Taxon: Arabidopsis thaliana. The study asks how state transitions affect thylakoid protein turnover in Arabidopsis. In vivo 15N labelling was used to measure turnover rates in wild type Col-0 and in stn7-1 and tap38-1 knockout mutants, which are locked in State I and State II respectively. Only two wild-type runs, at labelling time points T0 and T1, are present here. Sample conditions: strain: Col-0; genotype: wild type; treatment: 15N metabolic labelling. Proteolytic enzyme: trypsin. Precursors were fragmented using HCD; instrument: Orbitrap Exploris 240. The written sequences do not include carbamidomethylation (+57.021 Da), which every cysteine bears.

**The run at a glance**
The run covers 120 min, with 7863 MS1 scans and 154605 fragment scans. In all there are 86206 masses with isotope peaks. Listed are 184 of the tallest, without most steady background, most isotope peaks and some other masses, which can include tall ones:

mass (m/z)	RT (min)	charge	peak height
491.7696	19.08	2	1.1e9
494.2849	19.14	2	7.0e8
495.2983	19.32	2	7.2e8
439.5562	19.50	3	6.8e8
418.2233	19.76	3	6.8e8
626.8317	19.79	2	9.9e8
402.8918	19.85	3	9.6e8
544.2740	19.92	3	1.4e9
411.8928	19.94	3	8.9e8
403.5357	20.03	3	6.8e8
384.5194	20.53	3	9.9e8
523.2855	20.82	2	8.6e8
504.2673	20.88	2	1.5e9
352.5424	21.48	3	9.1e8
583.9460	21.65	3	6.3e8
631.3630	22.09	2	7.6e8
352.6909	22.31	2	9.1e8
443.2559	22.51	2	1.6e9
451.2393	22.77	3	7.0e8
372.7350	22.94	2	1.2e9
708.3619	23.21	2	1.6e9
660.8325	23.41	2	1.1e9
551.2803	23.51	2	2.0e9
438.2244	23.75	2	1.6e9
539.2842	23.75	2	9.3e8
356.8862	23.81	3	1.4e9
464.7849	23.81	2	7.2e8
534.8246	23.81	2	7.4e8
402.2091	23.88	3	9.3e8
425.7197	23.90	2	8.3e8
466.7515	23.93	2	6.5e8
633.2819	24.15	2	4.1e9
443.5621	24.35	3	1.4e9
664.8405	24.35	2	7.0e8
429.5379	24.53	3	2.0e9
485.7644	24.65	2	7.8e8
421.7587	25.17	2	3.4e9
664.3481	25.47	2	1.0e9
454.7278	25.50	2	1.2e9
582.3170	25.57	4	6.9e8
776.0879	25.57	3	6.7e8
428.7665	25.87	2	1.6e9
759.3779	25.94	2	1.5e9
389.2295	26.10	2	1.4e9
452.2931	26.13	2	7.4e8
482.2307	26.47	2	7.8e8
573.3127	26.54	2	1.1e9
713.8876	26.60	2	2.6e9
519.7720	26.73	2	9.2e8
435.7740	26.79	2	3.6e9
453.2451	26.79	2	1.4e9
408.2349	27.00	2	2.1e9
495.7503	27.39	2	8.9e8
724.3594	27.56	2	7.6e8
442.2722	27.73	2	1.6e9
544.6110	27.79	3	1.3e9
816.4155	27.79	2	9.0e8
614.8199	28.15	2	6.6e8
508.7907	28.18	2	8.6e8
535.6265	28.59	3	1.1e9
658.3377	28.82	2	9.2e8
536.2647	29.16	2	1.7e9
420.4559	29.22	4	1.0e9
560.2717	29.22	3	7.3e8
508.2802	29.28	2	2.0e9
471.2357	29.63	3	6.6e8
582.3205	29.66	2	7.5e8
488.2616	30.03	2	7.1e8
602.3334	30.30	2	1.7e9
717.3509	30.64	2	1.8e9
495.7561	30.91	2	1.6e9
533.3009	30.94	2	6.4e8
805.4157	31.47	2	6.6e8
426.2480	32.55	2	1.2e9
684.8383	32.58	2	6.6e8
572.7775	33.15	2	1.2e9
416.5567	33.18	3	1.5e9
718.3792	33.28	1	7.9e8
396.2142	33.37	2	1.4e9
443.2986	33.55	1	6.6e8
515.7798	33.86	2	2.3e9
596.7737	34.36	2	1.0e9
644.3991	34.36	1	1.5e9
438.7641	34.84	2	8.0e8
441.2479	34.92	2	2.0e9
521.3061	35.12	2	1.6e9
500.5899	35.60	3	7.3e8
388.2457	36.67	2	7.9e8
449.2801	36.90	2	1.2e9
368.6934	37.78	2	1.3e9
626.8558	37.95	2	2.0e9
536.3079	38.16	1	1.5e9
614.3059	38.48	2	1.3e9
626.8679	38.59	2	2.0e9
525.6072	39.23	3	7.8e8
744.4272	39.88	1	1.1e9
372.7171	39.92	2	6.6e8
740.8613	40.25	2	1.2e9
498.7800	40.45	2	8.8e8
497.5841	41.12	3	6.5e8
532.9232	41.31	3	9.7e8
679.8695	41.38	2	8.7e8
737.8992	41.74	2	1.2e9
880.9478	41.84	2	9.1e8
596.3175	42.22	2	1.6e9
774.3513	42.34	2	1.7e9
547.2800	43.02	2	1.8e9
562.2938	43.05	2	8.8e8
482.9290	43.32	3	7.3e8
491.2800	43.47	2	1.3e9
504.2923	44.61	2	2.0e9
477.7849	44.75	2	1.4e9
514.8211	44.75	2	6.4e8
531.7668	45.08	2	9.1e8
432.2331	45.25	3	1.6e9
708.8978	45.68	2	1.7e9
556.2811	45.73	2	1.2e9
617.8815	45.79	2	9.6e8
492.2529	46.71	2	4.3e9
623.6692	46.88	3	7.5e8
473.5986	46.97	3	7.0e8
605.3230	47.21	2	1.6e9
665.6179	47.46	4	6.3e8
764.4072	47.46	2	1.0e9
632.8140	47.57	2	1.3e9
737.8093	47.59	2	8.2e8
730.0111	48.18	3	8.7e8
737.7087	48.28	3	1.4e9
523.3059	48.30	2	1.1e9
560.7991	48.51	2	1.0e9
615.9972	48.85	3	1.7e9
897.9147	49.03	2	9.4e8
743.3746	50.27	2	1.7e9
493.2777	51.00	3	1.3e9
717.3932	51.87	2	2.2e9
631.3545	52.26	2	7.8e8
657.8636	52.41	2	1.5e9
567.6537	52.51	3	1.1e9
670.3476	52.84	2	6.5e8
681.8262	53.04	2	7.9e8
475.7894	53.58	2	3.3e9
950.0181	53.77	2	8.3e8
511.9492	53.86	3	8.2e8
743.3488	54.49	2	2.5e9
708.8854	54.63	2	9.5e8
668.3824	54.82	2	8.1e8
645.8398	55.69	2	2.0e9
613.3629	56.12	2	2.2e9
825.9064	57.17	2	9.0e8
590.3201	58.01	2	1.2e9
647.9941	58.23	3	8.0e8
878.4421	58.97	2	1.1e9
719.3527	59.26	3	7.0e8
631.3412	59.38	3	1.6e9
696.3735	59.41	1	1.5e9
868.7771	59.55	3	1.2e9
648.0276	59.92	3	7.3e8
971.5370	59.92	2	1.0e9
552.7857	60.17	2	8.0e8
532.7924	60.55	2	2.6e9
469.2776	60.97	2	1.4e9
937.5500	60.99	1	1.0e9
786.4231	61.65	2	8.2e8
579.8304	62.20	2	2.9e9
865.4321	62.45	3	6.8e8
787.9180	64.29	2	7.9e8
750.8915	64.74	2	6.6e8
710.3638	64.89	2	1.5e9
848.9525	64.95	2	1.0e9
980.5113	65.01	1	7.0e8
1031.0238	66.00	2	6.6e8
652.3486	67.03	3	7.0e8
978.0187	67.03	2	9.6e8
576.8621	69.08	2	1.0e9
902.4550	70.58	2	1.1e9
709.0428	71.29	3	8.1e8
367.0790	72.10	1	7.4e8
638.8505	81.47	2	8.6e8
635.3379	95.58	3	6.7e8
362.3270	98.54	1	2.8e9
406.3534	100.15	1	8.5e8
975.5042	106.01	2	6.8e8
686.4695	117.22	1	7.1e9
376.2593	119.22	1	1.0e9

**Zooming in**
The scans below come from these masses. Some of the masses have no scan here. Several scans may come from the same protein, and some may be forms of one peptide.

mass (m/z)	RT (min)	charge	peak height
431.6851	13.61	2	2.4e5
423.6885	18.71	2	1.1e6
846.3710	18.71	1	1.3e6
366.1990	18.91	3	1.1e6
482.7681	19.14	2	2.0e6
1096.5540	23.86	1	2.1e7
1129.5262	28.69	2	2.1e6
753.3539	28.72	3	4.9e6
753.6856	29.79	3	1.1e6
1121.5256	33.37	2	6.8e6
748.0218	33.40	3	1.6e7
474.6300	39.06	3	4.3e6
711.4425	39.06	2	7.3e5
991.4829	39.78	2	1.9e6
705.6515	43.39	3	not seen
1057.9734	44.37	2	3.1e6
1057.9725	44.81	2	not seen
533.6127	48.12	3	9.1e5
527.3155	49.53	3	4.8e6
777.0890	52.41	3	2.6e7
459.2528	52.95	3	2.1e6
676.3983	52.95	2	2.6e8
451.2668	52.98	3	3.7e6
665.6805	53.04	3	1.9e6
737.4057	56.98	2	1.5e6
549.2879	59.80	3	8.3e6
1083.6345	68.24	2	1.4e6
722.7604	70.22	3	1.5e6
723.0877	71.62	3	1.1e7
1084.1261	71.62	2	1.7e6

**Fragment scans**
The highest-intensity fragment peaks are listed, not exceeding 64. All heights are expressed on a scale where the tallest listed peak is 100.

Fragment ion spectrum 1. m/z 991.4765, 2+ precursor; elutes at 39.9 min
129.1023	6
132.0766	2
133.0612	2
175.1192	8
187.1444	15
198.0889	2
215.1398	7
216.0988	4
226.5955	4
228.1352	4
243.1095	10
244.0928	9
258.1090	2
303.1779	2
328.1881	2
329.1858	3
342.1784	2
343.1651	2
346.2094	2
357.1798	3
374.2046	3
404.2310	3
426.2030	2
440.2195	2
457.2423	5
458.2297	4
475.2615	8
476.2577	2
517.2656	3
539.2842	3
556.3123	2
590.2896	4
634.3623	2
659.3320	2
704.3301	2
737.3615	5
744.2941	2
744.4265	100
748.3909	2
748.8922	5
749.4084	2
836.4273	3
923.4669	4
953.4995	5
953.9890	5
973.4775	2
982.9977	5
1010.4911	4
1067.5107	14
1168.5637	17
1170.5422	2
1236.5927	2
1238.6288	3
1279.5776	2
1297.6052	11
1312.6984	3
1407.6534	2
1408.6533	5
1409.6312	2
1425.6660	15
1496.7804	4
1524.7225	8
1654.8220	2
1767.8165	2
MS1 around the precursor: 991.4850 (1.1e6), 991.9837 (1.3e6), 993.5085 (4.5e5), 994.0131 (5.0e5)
Proposed sequence: TINQVQETGSSVFDATQR picked at isotope +1
Match probability: 55%
Other candidates: TINQ(deam)VQETGSSVFDATQR, 30%
A deamidated peptide is hard to tell from a heavier isotope of the unmodified one.
From: Calcium sensing receptor, chloroplastic (CAS, Q9FN48)
Labelled peaks (first sequence):
ion	m/z
y11	1168.56
y13	1425.67
a2	187.14
y10	1067.51
y12	1297.61
NQ internal	243.11
y1	175.12
y14	1524.72
y4	475.26
b2	215.14
y6	737.36
b4	457.24
y13-NH3	1408.65
IN internal	228.14
y9	1010.49
y8	923.47
y5	590.29
y7	836.43
b5-NH3	539.28
b3	329.19
y3	404.23
VQE internal	357.18
b4-NH3	440.22
y13-H2O	1407.65
NQV internal	342.18
y13-H2O++	704.33
b5	556.31
y2	303.18
QE internal	258.11

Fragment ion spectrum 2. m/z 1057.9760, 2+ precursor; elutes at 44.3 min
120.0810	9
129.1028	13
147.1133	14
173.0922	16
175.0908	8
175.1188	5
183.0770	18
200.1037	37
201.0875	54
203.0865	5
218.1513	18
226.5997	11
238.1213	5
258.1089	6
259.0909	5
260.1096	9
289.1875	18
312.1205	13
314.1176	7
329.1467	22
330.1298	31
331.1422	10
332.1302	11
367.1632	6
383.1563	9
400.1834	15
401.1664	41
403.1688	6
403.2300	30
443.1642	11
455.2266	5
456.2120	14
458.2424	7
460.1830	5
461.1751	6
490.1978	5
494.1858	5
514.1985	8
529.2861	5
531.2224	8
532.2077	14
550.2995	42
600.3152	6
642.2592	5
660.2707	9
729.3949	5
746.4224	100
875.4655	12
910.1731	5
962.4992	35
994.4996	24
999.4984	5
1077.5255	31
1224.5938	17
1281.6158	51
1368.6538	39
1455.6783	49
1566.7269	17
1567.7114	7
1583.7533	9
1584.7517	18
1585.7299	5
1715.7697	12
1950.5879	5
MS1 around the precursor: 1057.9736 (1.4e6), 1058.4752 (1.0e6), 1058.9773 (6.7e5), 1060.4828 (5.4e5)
Proposed sequence: AQEAMQ(deam)SSGFDSEPVFNAAK
Match probability: 45%
Other candidates: AQ(deam)EAMQSSGFDSEPVFNAAK, 35%
Localization is not certain.
From: Calcium sensing receptor, chloroplastic (CAS, Q9FN48), if the peptide is right
Labelled peaks (first sequence):
ion	m/z
y7	746.42
EA internal	201.09
y12	1281.62
y14	1455.68
y5	550.30
y13	1368.65
b2	200.10
y9	962.50
y10	1077.53
y4	403.23
b3	329.15
y2	218.15
y3	289.19
b2-NH3	183.08
y15-H2O	1566.73
y11	1224.59
EA-CO internal	173.09
b4	400.18
y1	147.11
y1-H2O	129.10
b3-NH3	312.12
y16	1715.77
y8	875.47
EAM internal	332.13
imm(F)	120.08
b6	660.27
b4-NH3	383.16
AM-CO internal	175.09
b5-NH3	514.20
b5	531.22
EAM-H2O internal	314.12
PVFN internal	458.24
y15-NH3	1567.71
PVFNAA internal	600.32
QE internal	258.11
EAMQ(deam) internal	461.18
y7-NH3	729.39
b6-H2O	642.26
AM internal	203.09

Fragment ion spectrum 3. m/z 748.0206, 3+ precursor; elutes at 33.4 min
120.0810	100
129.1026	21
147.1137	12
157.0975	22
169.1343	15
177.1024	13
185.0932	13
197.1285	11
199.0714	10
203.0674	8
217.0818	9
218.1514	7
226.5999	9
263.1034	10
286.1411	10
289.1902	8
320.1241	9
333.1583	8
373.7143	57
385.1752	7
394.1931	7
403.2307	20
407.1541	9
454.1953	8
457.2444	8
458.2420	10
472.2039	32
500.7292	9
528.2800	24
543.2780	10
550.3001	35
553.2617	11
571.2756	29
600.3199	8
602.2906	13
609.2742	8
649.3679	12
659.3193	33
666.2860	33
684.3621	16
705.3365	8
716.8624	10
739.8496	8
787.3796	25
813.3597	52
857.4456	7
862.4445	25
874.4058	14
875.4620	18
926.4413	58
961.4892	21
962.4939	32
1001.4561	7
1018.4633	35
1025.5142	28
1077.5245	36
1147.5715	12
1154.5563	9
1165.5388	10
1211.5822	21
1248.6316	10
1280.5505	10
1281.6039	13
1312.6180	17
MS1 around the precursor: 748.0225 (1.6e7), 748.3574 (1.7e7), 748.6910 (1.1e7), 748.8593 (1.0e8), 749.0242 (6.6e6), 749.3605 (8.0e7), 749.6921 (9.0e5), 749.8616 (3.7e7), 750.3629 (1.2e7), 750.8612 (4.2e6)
Proposed sequence: KAQEAMQSSGFDSEPVFNAAK
Match probability: 99%
From: Calcium sensing receptor, chloroplastic (CAS, Q9FN48)
Labelled peaks:
ion	m/z
imm(F)	120.08
y7++	373.71
y10	1077.52
y5	550.30
b10	1018.46
b6	659.32
y9	962.49
b7	787.38
b5	528.28
y1-H2O	129.10
y4	403.23
y8	875.46
PV-CO internal	169.13
b8	874.41
y12	1281.60
y6	649.37
y1	147.11
PV internal	197.13
b12	1280.55
FD internal	263.10
b11	1165.54
SE-H2O internal	199.07
PVFN internal	458.24
SE internal	217.08
GFD internal	320.12
b10-H2O++	500.73
SGFD internal	407.15
y3	289.19
PVFNAA internal	600.32
DS internal	203.07
b4	457.24
FNA internal	333.16
y8-H2O	857.45
b7++	394.19
y2	218.15
Further peaks fit a co-eluting peptide: SPTGEVIFGGETM(ox)R, 2+, precursor 748.86. Ions: b2 185.09, b3 286.14, b5 472.20, b6 571.28, y6 666.29, b7 684.36, y7 813.36, y8 926.44, y9 1025.51, y10 1154.56, y11 1211.58, y12 1312.62

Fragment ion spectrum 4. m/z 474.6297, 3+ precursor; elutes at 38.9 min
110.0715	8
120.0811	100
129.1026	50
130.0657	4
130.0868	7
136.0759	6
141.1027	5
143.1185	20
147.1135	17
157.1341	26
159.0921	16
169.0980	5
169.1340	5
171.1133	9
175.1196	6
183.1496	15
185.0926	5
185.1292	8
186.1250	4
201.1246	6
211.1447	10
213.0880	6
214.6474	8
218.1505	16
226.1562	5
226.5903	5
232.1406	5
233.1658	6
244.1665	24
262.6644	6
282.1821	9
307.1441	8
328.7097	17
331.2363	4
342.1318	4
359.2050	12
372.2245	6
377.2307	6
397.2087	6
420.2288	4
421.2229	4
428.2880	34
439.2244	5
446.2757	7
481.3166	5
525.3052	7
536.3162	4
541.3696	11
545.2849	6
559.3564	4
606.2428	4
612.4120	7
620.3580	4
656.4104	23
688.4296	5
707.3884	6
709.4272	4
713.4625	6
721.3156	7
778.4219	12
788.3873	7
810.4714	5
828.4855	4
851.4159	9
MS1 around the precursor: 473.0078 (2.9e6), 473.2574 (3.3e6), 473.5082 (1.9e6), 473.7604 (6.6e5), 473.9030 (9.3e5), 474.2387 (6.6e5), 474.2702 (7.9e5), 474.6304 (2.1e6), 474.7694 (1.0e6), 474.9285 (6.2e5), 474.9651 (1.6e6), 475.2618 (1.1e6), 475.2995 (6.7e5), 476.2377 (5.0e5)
Proposed sequence: ALKPALDTALPIAK
Match probability: 99%
From: Calcium sensing receptor, chloroplastic (CAS, Q9FN48)
Labelled peaks:
ion	m/z
y1-H2O	129.10
y4	428.29
a2	157.13
y1	147.11
y2	218.15
y5	541.37
PAL internal	282.18
y4++	214.65
b2	185.13
y6	612.41
y1-NH3	130.09
y2-NH3	201.12
PALD internal	397.21
y7	713.46
b5	481.32
b8	810.47
y8	828.49
b7	709.43
y3	331.24

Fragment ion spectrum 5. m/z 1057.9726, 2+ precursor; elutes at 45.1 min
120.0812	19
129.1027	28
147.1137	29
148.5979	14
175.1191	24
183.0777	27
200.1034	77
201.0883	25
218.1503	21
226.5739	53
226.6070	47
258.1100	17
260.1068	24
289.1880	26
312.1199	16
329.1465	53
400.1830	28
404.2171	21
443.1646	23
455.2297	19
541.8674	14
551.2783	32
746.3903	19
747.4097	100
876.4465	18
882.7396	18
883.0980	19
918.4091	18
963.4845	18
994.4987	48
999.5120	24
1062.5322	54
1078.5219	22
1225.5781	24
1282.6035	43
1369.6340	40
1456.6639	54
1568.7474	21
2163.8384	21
Compared with scan 3, the neutral mass is about 127.11 Da lighter. The peaks in common include that scan's y1, y2 and y3.
Proposed sequence: AQEAMQSSGFDSEPVFN(deam)AAK
Match probability: 99%
From: Calcium sensing receptor, chloroplastic (CAS, Q9FN48)
Labelled peaks:
ion	m/z
y7	747.41
b2	200.10
y14	1456.66
b3	329.15
y12	1282.60
y13	1369.63
y5	551.28
y1	147.11
b4	400.18
y1-H2O	129.10
b2-NH3	183.08
y3	289.19
EA internal	201.09
MQ internal	260.11
y11	1225.58
y10	1078.52
y4	404.22
y2	218.15
imm(F)	120.08
y9	963.48
y8	876.45
QE internal	258.11
b3-NH3	312.12

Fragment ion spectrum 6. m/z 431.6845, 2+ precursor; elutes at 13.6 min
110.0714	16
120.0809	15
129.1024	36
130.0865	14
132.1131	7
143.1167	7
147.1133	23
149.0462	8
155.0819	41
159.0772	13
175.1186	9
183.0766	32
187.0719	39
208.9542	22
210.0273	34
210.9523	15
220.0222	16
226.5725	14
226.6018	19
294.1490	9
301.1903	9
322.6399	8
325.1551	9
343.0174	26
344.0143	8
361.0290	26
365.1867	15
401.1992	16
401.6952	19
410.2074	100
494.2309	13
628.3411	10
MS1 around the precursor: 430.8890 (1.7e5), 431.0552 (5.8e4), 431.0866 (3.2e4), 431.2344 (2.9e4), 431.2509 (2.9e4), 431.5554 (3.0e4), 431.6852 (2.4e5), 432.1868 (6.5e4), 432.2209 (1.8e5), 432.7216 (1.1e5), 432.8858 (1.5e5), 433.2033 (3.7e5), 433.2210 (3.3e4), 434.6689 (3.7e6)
Proposed sequence: (pyro)-QAGEEAM(ox)K
Match probability: 99%
From: Calcium sensing receptor, chloroplastic (CAS, Q9FN48)
Labelled peaks:
ion	m/z
a2	155.08
y1-H2O	129.10
b2	183.08
y1	147.11
y3	365.19
y1-NH3	130.09
y4	494.23
y3-CH4SO	301.19
y2	294.15

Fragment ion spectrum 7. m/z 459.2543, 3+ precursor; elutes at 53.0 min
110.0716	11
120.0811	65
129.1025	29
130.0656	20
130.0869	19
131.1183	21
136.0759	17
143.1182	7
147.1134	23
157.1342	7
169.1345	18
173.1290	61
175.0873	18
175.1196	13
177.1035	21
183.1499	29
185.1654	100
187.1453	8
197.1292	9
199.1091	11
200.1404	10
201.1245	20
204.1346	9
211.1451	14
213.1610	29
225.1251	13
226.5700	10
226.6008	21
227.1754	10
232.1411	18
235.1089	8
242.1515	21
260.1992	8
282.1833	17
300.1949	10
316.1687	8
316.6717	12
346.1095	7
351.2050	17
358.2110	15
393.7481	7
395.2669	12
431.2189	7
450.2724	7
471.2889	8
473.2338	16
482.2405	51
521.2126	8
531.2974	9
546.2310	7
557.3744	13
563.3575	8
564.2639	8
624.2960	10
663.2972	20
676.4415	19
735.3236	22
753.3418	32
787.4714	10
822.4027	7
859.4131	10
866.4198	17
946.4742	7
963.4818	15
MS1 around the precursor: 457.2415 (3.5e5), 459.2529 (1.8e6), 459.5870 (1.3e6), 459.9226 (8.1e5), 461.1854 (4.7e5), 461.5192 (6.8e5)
Proposed sequence: VISIPLEELPNK + an aluminium ion in place of three protons (+23.958 Da) (site open)
Match probability: 90%
From: Calcium sensing receptor, chloroplastic (CAS, Q9FN48)
Labelled peaks:
ion	m/z
a2	185.17
y8++	482.24
y6	753.34
y1-H2O	129.10
b2	213.16
y1	147.11
y6-H2O	735.32
y1-NH3	130.09
y7	866.42
b3-H2O	282.18
y8-H2O++	473.23
y8	963.48
y3	358.21
b4-H2O	395.27
b3	300.19
y5	624.30
y4	471.29

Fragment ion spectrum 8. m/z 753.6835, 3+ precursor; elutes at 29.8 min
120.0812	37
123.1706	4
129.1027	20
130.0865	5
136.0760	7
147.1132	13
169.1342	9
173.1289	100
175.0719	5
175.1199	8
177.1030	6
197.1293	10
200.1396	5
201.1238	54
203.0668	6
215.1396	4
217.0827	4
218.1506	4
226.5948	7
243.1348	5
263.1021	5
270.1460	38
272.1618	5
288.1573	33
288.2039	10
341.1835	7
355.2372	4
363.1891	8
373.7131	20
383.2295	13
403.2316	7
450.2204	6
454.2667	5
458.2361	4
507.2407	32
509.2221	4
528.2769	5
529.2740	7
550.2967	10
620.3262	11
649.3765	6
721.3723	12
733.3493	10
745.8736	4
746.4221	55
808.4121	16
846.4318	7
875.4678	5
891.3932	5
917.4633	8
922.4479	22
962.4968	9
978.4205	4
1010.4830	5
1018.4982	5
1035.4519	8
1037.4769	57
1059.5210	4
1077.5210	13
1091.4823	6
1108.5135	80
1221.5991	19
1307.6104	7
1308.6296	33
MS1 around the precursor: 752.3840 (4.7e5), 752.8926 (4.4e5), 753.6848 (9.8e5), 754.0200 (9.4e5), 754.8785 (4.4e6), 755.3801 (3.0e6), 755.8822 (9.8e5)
Relative to scan 3, this peptide measures about 16.99 Da heavier. Recurring here: that scan's y2, y4, y5, y6, y7++, y8, y9 and y10. Shifted by that mass: scan 3's b8 to 891.39, b10 to 1035.45.
Proposed sequence: KAQEAM(ox)Q(deam)SSGFDSEPVFNAAK
Match probability: 90%
Other candidates: KAQ(deam)EAM(ox)QSSGFDSEPVFNAAK, 5%
Localization is not certain.
From: Calcium sensing receptor, chloroplastic (CAS, Q9FN48)
Labelled peaks (first sequence):
ion	m/z
y7	746.42
y2-NH3	201.12
imm(F)	120.08
y1-H2O	129.10
y7++	373.71
y1	147.11
y10	1077.52
y5	550.30
y9	962.50
b10	1035.45
y4	403.23
y6	649.38
y1-NH3	130.09
b8	891.39
b2	200.14
y3-NH3	272.16
b5	528.28
y8	875.47
b9	978.42
y2	218.15
y10-H2O	1059.52
b10-H2O++	509.22

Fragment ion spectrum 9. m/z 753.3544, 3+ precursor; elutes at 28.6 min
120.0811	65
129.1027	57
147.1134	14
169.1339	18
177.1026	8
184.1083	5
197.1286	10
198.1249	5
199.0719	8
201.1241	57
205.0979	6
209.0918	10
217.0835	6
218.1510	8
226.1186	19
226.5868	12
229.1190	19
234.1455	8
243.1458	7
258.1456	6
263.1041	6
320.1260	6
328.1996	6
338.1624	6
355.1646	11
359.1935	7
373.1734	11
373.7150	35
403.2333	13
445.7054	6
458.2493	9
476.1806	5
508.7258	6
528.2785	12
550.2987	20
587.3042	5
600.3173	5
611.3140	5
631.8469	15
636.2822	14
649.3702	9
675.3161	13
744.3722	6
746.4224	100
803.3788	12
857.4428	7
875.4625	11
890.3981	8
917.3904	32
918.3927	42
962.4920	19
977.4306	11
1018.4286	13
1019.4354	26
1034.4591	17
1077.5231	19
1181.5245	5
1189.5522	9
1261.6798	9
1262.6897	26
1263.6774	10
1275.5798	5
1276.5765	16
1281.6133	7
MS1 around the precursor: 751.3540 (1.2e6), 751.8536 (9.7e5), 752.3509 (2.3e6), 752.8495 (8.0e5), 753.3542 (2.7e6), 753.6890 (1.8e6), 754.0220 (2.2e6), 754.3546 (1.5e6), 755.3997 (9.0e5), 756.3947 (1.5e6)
Compared with scan 8, this peptide measures about 0.99 Da lighter. Shared peaks include scan 8's y4, y5, y6, y7, y7++, y8, y9 and y10. Moved by the same mass: that scan's b8 to 890.40, b9 to 977.43, b10 to 1034.46.
Proposed sequence: KAQEAM(ox)QSSGFDSEPVFNAAK
Match probability: 99%
From: Calcium sensing receptor, chloroplastic (CAS, Q9FN48)
Labelled peaks:
ion	m/z
y7	746.42
imm(F)	120.08
y1-H2O	129.10
y2-NH3	201.12
y7++	373.72
y5	550.30
y10	1077.52
y9	962.49
PV-CO internal	169.13
b10	1034.46
y1	147.11
b6	675.32
y4	403.23
b5	528.28
b7	803.38
y8	875.46
b9	977.43
PV internal	197.13
y6	649.37
GF-CO internal	177.10
b8	890.40
SE-H2O internal	199.07
y2	218.15
y12	1281.61
y8-H2O	857.44
b6++	338.16
b3	328.20
b10-H2O++	508.73
SE internal	217.08
GF internal	205.10
GFD internal	320.13
FD internal	263.10
b8++	445.71
PVFNAA internal	600.32
b11	1181.52
b6-CH4SO	611.31
QEAM(ox) internal	476.18

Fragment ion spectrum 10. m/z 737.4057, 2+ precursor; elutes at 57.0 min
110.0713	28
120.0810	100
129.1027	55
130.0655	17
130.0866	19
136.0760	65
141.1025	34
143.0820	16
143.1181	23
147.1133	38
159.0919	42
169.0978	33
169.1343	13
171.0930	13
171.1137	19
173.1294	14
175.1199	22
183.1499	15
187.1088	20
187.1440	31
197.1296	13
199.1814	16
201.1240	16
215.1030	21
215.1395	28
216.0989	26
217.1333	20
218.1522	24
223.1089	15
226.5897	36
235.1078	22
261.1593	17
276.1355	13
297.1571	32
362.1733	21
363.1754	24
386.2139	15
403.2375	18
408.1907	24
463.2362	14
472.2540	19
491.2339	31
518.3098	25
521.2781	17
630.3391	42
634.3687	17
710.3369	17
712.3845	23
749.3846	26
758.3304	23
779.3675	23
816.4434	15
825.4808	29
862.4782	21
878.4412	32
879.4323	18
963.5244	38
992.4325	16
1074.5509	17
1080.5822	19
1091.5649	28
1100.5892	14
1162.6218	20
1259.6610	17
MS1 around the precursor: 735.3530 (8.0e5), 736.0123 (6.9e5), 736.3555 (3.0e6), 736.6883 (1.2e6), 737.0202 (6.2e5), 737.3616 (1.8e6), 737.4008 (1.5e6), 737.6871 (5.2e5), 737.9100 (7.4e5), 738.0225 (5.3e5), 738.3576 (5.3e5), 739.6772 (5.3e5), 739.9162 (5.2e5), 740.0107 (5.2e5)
Proposed sequence: LTPAQTLDLLCTK
Match probability: 99%
From: Calcium sensing receptor, chloroplastic (CAS, Q9FN48)
Labelled peaks:
ion	m/z
y1-H2O	129.10
y11++	630.34
y1	147.11
y8	963.52
PAQ internal	297.16
a2	187.14
y9	1091.56
b2	215.14
y6	749.38
y3	408.19
y7	862.48
y10	1162.62
y1-NH3	130.09
y11	1259.66
y9-NH3	1074.55
y5	634.37
y4	521.28
b2-H2O	197.13

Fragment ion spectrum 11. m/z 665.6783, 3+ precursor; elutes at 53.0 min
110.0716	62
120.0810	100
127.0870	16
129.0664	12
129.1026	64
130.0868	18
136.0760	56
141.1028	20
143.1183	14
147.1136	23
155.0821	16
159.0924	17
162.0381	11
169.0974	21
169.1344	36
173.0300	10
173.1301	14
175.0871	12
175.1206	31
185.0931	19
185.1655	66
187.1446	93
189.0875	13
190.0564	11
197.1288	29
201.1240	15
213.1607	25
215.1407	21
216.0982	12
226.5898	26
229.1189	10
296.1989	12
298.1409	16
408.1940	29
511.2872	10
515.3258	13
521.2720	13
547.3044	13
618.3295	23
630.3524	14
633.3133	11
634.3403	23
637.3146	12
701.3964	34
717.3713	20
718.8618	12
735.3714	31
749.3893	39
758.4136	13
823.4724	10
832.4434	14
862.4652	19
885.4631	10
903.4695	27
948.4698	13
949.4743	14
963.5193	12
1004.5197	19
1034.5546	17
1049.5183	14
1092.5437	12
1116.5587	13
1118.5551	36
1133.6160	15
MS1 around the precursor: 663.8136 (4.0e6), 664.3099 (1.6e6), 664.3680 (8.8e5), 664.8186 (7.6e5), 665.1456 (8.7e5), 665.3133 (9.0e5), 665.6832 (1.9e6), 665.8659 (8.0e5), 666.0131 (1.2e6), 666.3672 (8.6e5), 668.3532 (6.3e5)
Against scan 10, the neutral mass is about 521.22 Da heavier. Recurring here: scan 10's y1, y3, y4, y6, y7 and y8.
Proposed sequence: GYKGDLTPAQ(deam)TLDLLCTK
Match probability: 50%
Other candidates: GYKGDLTPAQTLDLLCTK picked at isotope +1, 40%
A deamidated peptide is hard to tell from a heavier isotope of the unmodified one.
From: Calcium sensing receptor, chloroplastic (CAS, Q9FN48)
Labelled peaks (first sequence):
ion	m/z
y1-H2O	129.10
imm(Y)	136.08
y6	749.39
b7	735.37
y3	408.19
b9	903.47
y1	147.11
y7	862.47
y1-NH3	130.09
y4	521.27
y8	963.52
b9-H2O	885.46

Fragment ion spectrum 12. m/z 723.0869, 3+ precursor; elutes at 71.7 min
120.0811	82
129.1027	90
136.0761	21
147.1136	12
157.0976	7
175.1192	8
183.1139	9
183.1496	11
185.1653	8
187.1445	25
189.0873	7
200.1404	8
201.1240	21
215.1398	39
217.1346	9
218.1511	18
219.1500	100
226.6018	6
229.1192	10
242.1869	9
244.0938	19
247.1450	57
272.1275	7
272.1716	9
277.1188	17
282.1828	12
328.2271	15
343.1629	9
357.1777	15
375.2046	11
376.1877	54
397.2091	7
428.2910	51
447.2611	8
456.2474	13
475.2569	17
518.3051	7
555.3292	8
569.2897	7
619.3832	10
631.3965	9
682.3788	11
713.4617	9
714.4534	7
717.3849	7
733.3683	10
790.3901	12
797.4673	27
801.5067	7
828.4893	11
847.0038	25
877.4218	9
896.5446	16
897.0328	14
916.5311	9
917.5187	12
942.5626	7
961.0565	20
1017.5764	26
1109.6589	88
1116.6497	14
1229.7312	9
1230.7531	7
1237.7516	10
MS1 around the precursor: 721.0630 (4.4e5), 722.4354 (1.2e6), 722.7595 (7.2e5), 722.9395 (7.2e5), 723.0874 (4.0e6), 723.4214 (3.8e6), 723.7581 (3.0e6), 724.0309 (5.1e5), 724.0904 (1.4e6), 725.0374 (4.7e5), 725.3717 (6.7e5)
Relative to scan 4, this peptide measures about 745.37 Da heavier. The peaks in common include scan 4's y1, y2, y4, y7 and y8.
Proposed sequence: VFQ(deam)VVGDALKPALDTALPIAK
Match probability: 98%
From: Calcium sensing receptor, chloroplastic (CAS, Q9FN48)
Labelled peaks:
ion	m/z
a2	219.15
y1-H2O	129.10
y11	1109.66
imm(F)	120.08
b2	247.15
b3	376.19
y4	428.29
y16++	797.47
y17++	847.00
y2-NH3	201.12
y19++	961.06
GDA internal	244.09
y2	218.15
b4	475.26
FQ(deam) internal	277.12
y18++	896.54
GDAL internal	357.18
y1	147.11
PAL internal	282.18
y8	828.49
y12	1237.75
Q(deam)V internal	229.12
y12++	619.38
VGDA internal	343.16
LK internal	242.19
y7	713.46
y11++	555.33
y2-H2O	200.14
a4	447.26
VG internal	157.10
VGD internal	272.13
PALD internal	397.21

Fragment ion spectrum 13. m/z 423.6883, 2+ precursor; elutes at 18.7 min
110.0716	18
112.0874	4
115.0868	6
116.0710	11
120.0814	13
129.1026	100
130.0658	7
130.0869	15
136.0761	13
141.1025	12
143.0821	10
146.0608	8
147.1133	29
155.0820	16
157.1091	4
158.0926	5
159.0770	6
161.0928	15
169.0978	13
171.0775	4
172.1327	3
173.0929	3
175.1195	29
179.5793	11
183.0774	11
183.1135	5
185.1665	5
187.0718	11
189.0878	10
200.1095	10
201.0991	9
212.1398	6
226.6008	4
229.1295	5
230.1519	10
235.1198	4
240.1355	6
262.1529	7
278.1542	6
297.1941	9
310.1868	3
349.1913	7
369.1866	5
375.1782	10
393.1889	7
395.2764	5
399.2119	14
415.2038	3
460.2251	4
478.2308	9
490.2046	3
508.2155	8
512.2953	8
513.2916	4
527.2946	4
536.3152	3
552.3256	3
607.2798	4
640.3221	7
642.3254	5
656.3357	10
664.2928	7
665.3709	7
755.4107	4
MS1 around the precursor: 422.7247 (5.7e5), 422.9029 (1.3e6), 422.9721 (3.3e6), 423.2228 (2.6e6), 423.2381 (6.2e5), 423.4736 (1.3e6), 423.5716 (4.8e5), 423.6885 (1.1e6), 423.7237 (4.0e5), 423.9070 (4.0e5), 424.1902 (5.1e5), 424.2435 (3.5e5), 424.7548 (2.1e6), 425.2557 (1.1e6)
Against scan 6, this peptide measures about 15.99 Da lighter. The peaks in common include scan 6's b2 and y1. Shifted by that mass: that scan's y2 to 278.15, y3 to 349.19, y4 to 478.23.
Proposed sequence: (pyro)-QAGEEAMK
Match probability: 99%
From: Calcium sensing receptor, chloroplastic (CAS, Q9FN48)
Labelled peaks:
ion	m/z
y1-H2O	129.10
y1	147.11
a2	155.08
y1-NH3	130.09
b2	183.08
y4	478.23
y3	349.19
y6	664.29
y2	278.15
y4-H2O	460.23
y5	607.28

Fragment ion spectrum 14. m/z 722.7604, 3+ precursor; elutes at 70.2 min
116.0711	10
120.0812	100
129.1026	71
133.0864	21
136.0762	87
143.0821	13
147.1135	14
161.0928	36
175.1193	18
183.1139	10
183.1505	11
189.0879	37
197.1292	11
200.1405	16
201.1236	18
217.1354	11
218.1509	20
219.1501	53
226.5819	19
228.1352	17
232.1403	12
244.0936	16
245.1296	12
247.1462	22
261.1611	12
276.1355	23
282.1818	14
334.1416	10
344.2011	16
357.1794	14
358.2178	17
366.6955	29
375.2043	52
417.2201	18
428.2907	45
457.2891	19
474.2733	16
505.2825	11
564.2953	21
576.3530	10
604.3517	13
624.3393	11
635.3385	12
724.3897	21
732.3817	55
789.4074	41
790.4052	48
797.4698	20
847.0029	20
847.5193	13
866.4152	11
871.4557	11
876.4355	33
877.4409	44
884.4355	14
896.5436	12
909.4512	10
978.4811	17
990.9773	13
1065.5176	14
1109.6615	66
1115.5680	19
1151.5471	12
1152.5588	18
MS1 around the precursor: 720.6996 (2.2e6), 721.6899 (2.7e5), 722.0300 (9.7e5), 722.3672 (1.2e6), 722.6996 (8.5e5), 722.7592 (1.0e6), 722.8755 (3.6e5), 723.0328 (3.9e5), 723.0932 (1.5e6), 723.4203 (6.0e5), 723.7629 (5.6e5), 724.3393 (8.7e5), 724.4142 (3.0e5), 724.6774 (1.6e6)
Relative to scan 12, this peptide measures about 0.98 Da lighter. Recurring here: that scan's b2, y1, y2, y4, y11, y16++, y17++ and y18++. Shifted by that mass: that scan's b3 to 375.20, b4 to 474.27.
Proposed sequence: VFQVVGDALKPALDTALPIAK
Match probability: 90%
From: Calcium sensing receptor, chloroplastic (CAS, Q9FN48)
Labelled peaks:
ion	m/z
imm(F)	120.08
y1-H2O	129.10
y11	1109.66
a2	219.15
b3	375.20
y4	428.29
b2	247.15
y16++	797.47
y17++	847.00
y2	218.15
y2-NH3	201.12
b4	474.27
y2-H2O	200.14
GDA internal	244.09
PAL internal	282.18
y1	147.11
GDAL internal	357.18
b12-H2O++	604.35
y18++	896.54

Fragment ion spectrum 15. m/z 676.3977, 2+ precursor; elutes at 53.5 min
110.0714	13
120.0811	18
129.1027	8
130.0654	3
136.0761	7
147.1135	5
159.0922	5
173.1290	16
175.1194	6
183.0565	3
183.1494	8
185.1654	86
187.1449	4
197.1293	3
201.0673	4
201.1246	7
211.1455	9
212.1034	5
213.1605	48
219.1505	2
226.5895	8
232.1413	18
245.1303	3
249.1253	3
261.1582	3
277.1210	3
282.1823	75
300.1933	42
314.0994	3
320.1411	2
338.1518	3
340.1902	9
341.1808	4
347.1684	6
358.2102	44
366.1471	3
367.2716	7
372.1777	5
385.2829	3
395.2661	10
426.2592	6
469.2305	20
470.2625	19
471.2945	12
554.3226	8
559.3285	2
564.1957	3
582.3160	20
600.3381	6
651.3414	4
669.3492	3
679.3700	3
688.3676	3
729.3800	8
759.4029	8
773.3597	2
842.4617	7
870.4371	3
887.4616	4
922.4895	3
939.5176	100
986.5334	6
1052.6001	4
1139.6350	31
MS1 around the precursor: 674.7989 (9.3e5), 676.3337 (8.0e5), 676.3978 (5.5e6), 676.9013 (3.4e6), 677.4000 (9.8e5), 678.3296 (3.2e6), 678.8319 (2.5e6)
Against scan 7, the neutral mass is about 23.96 Da lighter. The peaks in common include scan 7's b2, b3, y1, y3 and y4. Moved by the same mass, divided by the ion's charge: scan 7's y5 to 600.34, y6 to 729.38, y7 to 842.46, y8 to 939.52, y8++ to 470.26.
Proposed sequence: VISIPLEELPNK
Match probability: 99%
From: Calcium sensing receptor, chloroplastic (CAS, Q9FN48)
Labelled peaks:
ion	m/z
y8	939.52
a2	185.17
b3-H2O	282.18
b2	213.16
y3	358.21
b3	300.19
y10	1139.64
PLEE internal	469.23
PLEEL internal	582.32
y8++	470.26
IS-CO internal	173.13
y4	471.29
b4-H2O	395.27
PLE internal	340.19
IP internal	211.15
y1-H2O	129.10
IP-CO internal	183.15
y6	729.38
IS internal	201.12
y7	842.46
y5	600.34
y1	147.11
PN internal	212.10
LEE internal	372.18
y3-NH3	341.18
y9	1052.60
PLEELP internal	679.37
y2	261.16
y8-NH3	922.49

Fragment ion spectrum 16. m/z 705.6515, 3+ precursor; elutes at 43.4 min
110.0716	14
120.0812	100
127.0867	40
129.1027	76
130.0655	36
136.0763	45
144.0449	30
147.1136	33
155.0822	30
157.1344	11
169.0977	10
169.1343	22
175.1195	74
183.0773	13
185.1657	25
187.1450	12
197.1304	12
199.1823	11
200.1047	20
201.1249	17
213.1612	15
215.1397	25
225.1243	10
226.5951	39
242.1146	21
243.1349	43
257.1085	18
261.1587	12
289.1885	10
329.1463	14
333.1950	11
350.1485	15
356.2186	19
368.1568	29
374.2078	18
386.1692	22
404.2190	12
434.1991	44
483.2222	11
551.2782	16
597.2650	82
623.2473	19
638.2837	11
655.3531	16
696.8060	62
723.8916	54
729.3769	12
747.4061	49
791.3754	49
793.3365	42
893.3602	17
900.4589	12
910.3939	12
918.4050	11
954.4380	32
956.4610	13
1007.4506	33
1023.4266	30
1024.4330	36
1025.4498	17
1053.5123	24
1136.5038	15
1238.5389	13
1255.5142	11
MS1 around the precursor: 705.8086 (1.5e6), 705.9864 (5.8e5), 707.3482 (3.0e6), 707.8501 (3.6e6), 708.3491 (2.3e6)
The same neutral mass as scan 5, at another charge, but 2 min earlier. Recurring here: that scan's b2, b3, y1, y3, y4, y5 and y7.
Proposed sequence: AQEAMQSSGFDSEPVFN(deam)AAK
Match probability: 90%
From: Calcium sensing receptor, chloroplastic (CAS, Q9FN48)
Labelled peaks:
ion	m/z
imm(F)	120.08
y1-H2O	129.10
y7	747.41
y1	147.11
b2	200.10
y7++	374.21
y2-NH3	201.12
y5	551.28
b3	329.15
b2-NH3	183.08
y4	404.22
y3	289.19

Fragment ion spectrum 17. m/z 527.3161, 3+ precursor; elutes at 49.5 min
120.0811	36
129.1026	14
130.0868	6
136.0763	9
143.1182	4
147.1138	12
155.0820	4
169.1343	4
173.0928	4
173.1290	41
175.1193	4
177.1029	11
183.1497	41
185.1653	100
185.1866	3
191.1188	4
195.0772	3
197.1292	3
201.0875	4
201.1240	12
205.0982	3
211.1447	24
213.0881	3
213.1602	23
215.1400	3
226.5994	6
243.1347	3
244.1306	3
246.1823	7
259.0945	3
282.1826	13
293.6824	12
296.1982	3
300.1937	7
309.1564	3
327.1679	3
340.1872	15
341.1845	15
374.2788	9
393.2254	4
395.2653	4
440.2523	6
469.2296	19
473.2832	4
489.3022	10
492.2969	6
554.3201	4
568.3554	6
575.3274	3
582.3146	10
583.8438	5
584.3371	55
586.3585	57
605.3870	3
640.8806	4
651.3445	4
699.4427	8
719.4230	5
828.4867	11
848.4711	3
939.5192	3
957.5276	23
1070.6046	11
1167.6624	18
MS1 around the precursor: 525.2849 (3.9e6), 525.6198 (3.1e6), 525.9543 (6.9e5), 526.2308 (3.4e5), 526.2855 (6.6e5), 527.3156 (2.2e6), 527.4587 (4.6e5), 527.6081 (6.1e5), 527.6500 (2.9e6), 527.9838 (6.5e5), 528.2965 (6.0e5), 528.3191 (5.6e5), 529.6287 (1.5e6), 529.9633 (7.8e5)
Against scan 15, this peptide measures about 228.15 Da heavier. The peaks in common include that scan's b2, b3 and y1. Moved by the same mass: scan 15's y2 to 489.30 (y4 here), y3 to 586.36 (y5 here), y4 to 699.44 (y6 here), y5 to 828.49 (y7 here), y6 to 957.53 (y8 here).
Proposed sequence: VISIPLEELPN(deam)KVK
Match probability: 99%
From: Calcium sensing receptor, chloroplastic (CAS, Q9FN48)
Labelled peaks:
ion	m/z
a2	185.17
y5	586.36
y10++	584.34
IP-CO internal	183.15
IS-CO internal	173.13
IP internal	211.14
y8	957.53
b2	213.16
PLEE internal	469.23
y10	1167.66
PN(deam)K internal	341.18
PLE internal	340.19
y1-H2O	129.10
b3-H2O	282.18
y5++	293.68
IS internal	201.12
y1	147.11
y9	1070.60
y7	828.49
PLEEL internal	582.31
y4	489.30
y3	374.28
y6	699.44
y2	246.18
b3	300.19
y1-NH3	130.09
PN(deam)KV internal	440.25
b4-H2O	395.27
y11++	640.88
y8-H2O	939.52
LE-CO internal	215.14
EE internal	259.09
y10-H2O++	575.33
N(deam)K internal	244.13
PN(deam) internal	213.09
LE internal	243.13

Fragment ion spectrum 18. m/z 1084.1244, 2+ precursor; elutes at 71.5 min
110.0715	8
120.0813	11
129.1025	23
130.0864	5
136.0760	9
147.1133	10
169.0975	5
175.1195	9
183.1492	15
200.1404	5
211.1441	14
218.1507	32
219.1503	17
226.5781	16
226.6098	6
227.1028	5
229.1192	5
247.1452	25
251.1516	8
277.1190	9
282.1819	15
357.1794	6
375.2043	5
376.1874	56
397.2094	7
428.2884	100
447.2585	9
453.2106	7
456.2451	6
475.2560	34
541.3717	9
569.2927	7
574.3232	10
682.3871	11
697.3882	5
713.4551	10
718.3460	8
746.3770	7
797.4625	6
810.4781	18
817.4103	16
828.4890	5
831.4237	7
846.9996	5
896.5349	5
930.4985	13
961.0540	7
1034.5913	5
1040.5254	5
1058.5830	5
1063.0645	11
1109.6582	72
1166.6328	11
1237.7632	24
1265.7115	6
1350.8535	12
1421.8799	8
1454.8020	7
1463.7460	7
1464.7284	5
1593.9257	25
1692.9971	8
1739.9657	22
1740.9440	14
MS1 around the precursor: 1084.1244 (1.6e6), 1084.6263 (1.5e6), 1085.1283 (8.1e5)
Same neutral mass as scan 12, in a different charge state and at about the same time. Shared peaks include scan 12's y7, y8, y11, y12, y16++, y17++, y18++ and y19++.
Proposed sequence: VFQ(deam)VVGDALKPALDTALPIAK
Match probability: 99%
From: Calcium sensing receptor, chloroplastic (CAS, Q9FN48)
Labelled peaks:
ion	m/z
y4	428.29
y11	1109.66
b3	376.19
b4	475.26
y2	218.15
y16	1593.93
b2	247.15
y12	1237.76
y1-H2O	129.10
b17	1739.97
y8-H2O	810.48
a2	219.15
b8	817.41
PAL internal	282.18
LP-CO internal	183.15
LP internal	211.14
b9	930.50
y13	1350.85
imm(F)	120.08
y7	713.46
b5	574.32
y1	147.11
FQ(deam) internal	277.12
y5	541.37
a4	447.26
y17	1693.00
y14	1421.88
PALDTA internal	569.29
b14	1454.80
b7	746.38
PALD internal	397.21
y19++	961.05
GDAL internal	357.18
y16++	797.46
PA internal	169.10
y17++	847.00
y2-H2O	200.14
y20++	1034.59
y18++	896.53
y1-NH3	130.09
y8	828.49
b10	1058.58
Q(deam)V internal	229.12

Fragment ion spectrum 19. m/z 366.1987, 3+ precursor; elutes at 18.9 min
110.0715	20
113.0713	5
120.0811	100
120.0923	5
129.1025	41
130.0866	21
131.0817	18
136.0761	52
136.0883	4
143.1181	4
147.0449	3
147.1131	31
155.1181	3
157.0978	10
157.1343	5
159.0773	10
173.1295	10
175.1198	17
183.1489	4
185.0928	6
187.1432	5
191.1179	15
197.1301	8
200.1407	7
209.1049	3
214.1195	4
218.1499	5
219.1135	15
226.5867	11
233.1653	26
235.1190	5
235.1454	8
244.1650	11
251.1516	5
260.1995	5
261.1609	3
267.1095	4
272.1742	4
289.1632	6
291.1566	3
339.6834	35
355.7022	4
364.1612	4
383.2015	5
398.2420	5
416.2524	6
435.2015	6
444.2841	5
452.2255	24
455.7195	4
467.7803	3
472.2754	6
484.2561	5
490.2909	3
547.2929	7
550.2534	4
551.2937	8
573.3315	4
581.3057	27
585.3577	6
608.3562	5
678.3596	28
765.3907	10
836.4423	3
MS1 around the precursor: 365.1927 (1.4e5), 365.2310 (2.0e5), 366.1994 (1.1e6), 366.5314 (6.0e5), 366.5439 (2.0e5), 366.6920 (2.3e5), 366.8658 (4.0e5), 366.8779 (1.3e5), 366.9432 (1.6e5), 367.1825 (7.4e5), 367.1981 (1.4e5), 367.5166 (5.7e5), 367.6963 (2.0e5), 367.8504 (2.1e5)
Proposed sequence: LFASPPHEAK
Match probability: 99%
From: Calcium sensing receptor, chloroplastic (CAS, Q9FN48)
Labelled peaks:
ion	m/z
imm(F)	120.08
y1-H2O	129.10
y6++	339.68
y1	147.11
y6	678.36
y5	581.31
a2	233.17
y1-NH3	130.09
imm(H)	110.07
AS-CO internal	131.08
FA-CO internal	191.12
FA internal	219.11
y7	765.39
SP-CO internal	157.10
AS internal	159.08
y2-H2O	200.14
PHEA internal	435.20
SP internal	185.09
y7++	383.20
y2	218.15
PH internal	235.12
y4	484.26
HE internal	267.11
PHE internal	364.16
y5++	291.16
b2	261.16

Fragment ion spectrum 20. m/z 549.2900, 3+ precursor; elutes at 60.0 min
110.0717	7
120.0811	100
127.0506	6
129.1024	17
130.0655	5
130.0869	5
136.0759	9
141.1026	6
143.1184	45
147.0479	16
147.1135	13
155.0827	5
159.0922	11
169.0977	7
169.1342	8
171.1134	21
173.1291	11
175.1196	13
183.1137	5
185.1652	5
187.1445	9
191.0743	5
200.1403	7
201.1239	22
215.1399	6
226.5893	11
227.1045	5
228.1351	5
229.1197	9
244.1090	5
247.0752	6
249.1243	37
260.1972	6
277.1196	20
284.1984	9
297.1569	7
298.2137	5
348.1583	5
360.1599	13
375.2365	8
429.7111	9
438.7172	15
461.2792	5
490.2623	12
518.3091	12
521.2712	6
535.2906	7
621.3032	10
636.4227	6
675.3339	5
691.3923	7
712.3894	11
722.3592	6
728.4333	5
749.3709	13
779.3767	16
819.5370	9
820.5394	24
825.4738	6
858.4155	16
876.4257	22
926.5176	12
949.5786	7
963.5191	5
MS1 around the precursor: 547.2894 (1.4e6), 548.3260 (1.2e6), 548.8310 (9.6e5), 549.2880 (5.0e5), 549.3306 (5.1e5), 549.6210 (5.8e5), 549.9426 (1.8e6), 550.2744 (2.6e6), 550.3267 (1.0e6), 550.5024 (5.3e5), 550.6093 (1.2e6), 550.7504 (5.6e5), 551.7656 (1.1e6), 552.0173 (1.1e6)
Compared with scan 10, this peptide measures about 172.05 Da heavier. The peaks in common include that scan's y1, y4 and y8.
Proposed sequence: GDLTPAQTLDLLCTK
Match probability: 60%
From: Calcium sensing receptor, chloroplastic (CAS, Q9FN48), if the peptide is right
Labelled peaks:
ion	m/z
y1-H2O	129.10
y1	147.11
y4	521.27
y1-NH3	130.09
y8	963.52

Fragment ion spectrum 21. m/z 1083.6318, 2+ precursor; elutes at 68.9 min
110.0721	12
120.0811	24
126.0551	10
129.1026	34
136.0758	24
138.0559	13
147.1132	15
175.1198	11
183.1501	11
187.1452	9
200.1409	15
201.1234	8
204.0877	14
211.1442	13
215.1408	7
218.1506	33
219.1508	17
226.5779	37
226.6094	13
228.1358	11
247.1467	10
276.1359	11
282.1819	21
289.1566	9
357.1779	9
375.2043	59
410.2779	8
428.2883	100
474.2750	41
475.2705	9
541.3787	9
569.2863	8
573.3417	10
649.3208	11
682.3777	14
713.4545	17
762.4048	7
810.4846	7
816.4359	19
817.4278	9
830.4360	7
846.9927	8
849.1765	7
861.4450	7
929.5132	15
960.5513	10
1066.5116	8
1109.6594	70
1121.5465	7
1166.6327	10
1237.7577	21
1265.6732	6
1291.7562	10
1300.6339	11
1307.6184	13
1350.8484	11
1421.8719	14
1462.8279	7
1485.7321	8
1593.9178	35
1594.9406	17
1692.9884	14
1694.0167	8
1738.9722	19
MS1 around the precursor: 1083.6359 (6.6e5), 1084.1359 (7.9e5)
The same neutral mass as scan 14, in a different charge state. Recurring here: that scan's b2, b3, b4, y1, y2, y4, y11 and y17++.
Proposed sequence: VFQVVGDALKPALDTALPIAK
Match probability: 99%
From: Calcium sensing receptor, chloroplastic (CAS, Q9FN48)
Labelled peaks:
ion	m/z
y4	428.29
y11	1109.66
b3	375.20
b4	474.28
y16	1593.92
y1-H2O	129.10
y2	218.15
imm(F)	120.08
PAL internal	282.18
y12	1237.76
b8	816.44
b17	1738.97
a2	219.15
y7	713.45
y2-H2O	200.14
y1	147.11
b9	929.51
y17	1692.99
y14	1421.87
LP internal	211.14
FQ internal	276.14
y13	1350.85
LP-CO internal	183.15
QV internal	228.14
b5	573.34
b2	247.15
y19++	960.55
y5	541.38
GDAL internal	357.18
y17++	846.99
y4-H2O	410.28
y2-NH3	201.12
y8-H2O	810.48

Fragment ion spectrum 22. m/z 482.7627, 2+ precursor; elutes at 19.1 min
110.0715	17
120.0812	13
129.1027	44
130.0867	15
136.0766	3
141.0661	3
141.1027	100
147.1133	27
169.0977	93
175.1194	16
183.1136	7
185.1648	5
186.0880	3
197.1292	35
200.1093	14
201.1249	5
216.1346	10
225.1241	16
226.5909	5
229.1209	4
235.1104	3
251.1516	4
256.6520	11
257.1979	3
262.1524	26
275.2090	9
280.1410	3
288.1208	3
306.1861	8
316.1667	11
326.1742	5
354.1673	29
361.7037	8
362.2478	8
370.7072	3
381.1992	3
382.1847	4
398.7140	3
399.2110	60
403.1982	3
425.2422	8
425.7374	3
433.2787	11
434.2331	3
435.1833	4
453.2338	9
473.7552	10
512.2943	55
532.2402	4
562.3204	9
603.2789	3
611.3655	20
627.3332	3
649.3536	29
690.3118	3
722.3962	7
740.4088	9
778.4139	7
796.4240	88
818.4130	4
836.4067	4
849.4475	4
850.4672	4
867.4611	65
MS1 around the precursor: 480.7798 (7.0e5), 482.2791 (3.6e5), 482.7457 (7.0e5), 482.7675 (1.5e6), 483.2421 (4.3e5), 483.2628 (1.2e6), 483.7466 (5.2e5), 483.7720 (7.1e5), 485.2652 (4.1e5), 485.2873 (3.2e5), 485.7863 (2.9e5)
Proposed sequence: PAFSEASKK
Match probability: 99%
From: Calcium sensing receptor, chloroplastic (CAS, Q9FN48)
Labelled peaks:
ion	m/z
a2	141.10
b2	169.10
y7	796.42
y8	867.46
y1-H2O	129.10
y6	649.35
y1	147.11
y1-NH3	130.09
imm(F)	120.08
y4	433.28
b3	316.17
p-H2O++	473.76
SK internal	216.13
y2	275.21
y5	562.32
y7-H2O	778.41
y8-H2O	849.45
b8	818.41
b5	532.24
y7++	398.71
y8++	434.23
SEA internal	288.12
b6	603.28
b4	403.20
y2-H2O	257.20
FS internal	235.11
b7	690.31

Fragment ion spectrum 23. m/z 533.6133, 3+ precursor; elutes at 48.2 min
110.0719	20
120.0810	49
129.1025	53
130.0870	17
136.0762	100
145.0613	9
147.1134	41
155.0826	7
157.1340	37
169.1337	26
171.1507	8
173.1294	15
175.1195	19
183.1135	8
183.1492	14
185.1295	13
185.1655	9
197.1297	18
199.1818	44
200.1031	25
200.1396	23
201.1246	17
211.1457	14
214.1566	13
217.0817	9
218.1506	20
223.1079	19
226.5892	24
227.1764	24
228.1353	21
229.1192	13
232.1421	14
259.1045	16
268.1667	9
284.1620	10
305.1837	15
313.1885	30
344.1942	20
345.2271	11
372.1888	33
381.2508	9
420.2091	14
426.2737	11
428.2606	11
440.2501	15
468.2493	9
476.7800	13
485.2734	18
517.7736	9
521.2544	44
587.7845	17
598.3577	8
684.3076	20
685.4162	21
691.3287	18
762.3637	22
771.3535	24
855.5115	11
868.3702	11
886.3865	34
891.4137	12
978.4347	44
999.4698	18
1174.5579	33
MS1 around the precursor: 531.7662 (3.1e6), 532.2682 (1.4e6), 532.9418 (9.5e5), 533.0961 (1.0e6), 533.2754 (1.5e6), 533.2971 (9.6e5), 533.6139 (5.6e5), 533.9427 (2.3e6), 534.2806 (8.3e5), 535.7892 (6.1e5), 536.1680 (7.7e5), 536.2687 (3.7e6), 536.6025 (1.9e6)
Proposed sequence: GSNIIILDSYTDSAK picked at isotope +2
Match probability: 99%
From: Calcium sensing receptor, chloroplastic (CAS, Q9FN48)
Labelled peaks:
ion	m/z
imm(Y)	136.08
y1-H2O	129.10
y5	521.25
y1	147.11
y8	886.39
b4	372.19
y7	771.35
y2-H2O	200.14
a4	344.19
y2	218.15
b5	485.27
y9	999.47
y1-NH3	130.09
y2-NH3	201.12
b3	259.10
y3	305.18
y4	420.21
y8-H2O	868.37
b2	145.06
b5-NH3	468.25
b6	598.36

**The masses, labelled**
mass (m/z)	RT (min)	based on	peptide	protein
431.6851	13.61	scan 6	(pyro)-QAGEEAM(ox)K	CAS
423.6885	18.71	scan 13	(pyro)-QAGEEAMK	CAS
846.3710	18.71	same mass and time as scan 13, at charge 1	(pyro)-QAGEEAMK	CAS
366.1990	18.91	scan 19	LFASPPHEAK	CAS
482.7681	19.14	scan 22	PAFSEASKK	CAS
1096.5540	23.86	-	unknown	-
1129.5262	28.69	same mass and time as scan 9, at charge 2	KAQEAM(ox)QSSGFDSEPVFNAAK	CAS
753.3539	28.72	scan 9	KAQEAM(ox)QSSGFDSEPVFNAAK	CAS
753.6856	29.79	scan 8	KAQEAM(ox)Q(deam)SSGFDSEPVFNAAK (site uncertain)	CAS
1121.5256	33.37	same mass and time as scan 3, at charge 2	KAQEAMQSSGFDSEPVFNAAK	CAS
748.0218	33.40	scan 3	KAQEAMQSSGFDSEPVFNAAK	CAS
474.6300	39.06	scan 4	ALKPALDTALPIAK	CAS
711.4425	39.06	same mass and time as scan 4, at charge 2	ALKPALDTALPIAK	CAS
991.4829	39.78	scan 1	TINQVQETGSSVFDATQR picked at isotope +1 (uncertain)	CAS
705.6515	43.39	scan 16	AQEAMQSSGFDSEPVFN(deam)AAK	CAS
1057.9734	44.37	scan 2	AQEAMQ(deam)SSGFDSEPVFNAAK (only a guess)	CAS, if the peptide is right
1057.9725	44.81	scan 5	AQEAMQSSGFDSEPVFN(deam)AAK	CAS
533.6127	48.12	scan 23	GSNIIILDSYTDSAK picked at isotope +2	CAS
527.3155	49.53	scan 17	VISIPLEELPN(deam)KVK	CAS
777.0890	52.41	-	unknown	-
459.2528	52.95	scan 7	VISIPLEELPNK and an aluminium ion in place of three protons (+23.958 Da), position not fixed by the fragments	CAS
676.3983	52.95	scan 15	VISIPLEELPNK	CAS
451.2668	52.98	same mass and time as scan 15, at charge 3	VISIPLEELPNK	CAS
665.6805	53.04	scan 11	GYKGDLTPAQ(deam)TLDLLCTK (uncertain)	CAS
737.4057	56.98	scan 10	LTPAQTLDLLCTK	CAS
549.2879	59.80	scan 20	GDLTPAQTLDLLCTK (uncertain)	CAS, if the peptide is right
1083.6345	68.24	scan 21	VFQVVGDALKPALDTALPIAK	CAS
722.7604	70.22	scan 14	VFQVVGDALKPALDTALPIAK	CAS
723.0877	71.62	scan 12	VFQ(deam)VVGDALKPALDTALPIAK	CAS
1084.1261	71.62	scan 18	VFQ(deam)VVGDALKPALDTALPIAK	CAS

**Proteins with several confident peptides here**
- Scans 1, 3, 4, 5, 6, 7, 8, 9, 10, 11, 12, 13, 14, 15, 16, 17, 18, 19, 21, 22 and 23: 13 peptides of Calcium sensing receptor, chloroplastic (CAS, Q9FN48). These scans cover residues 47-56, 76-122, 126-154, 216-233, 262-275 and 302-316 of its 387 residues. Scans 2 and 20 may belong here too.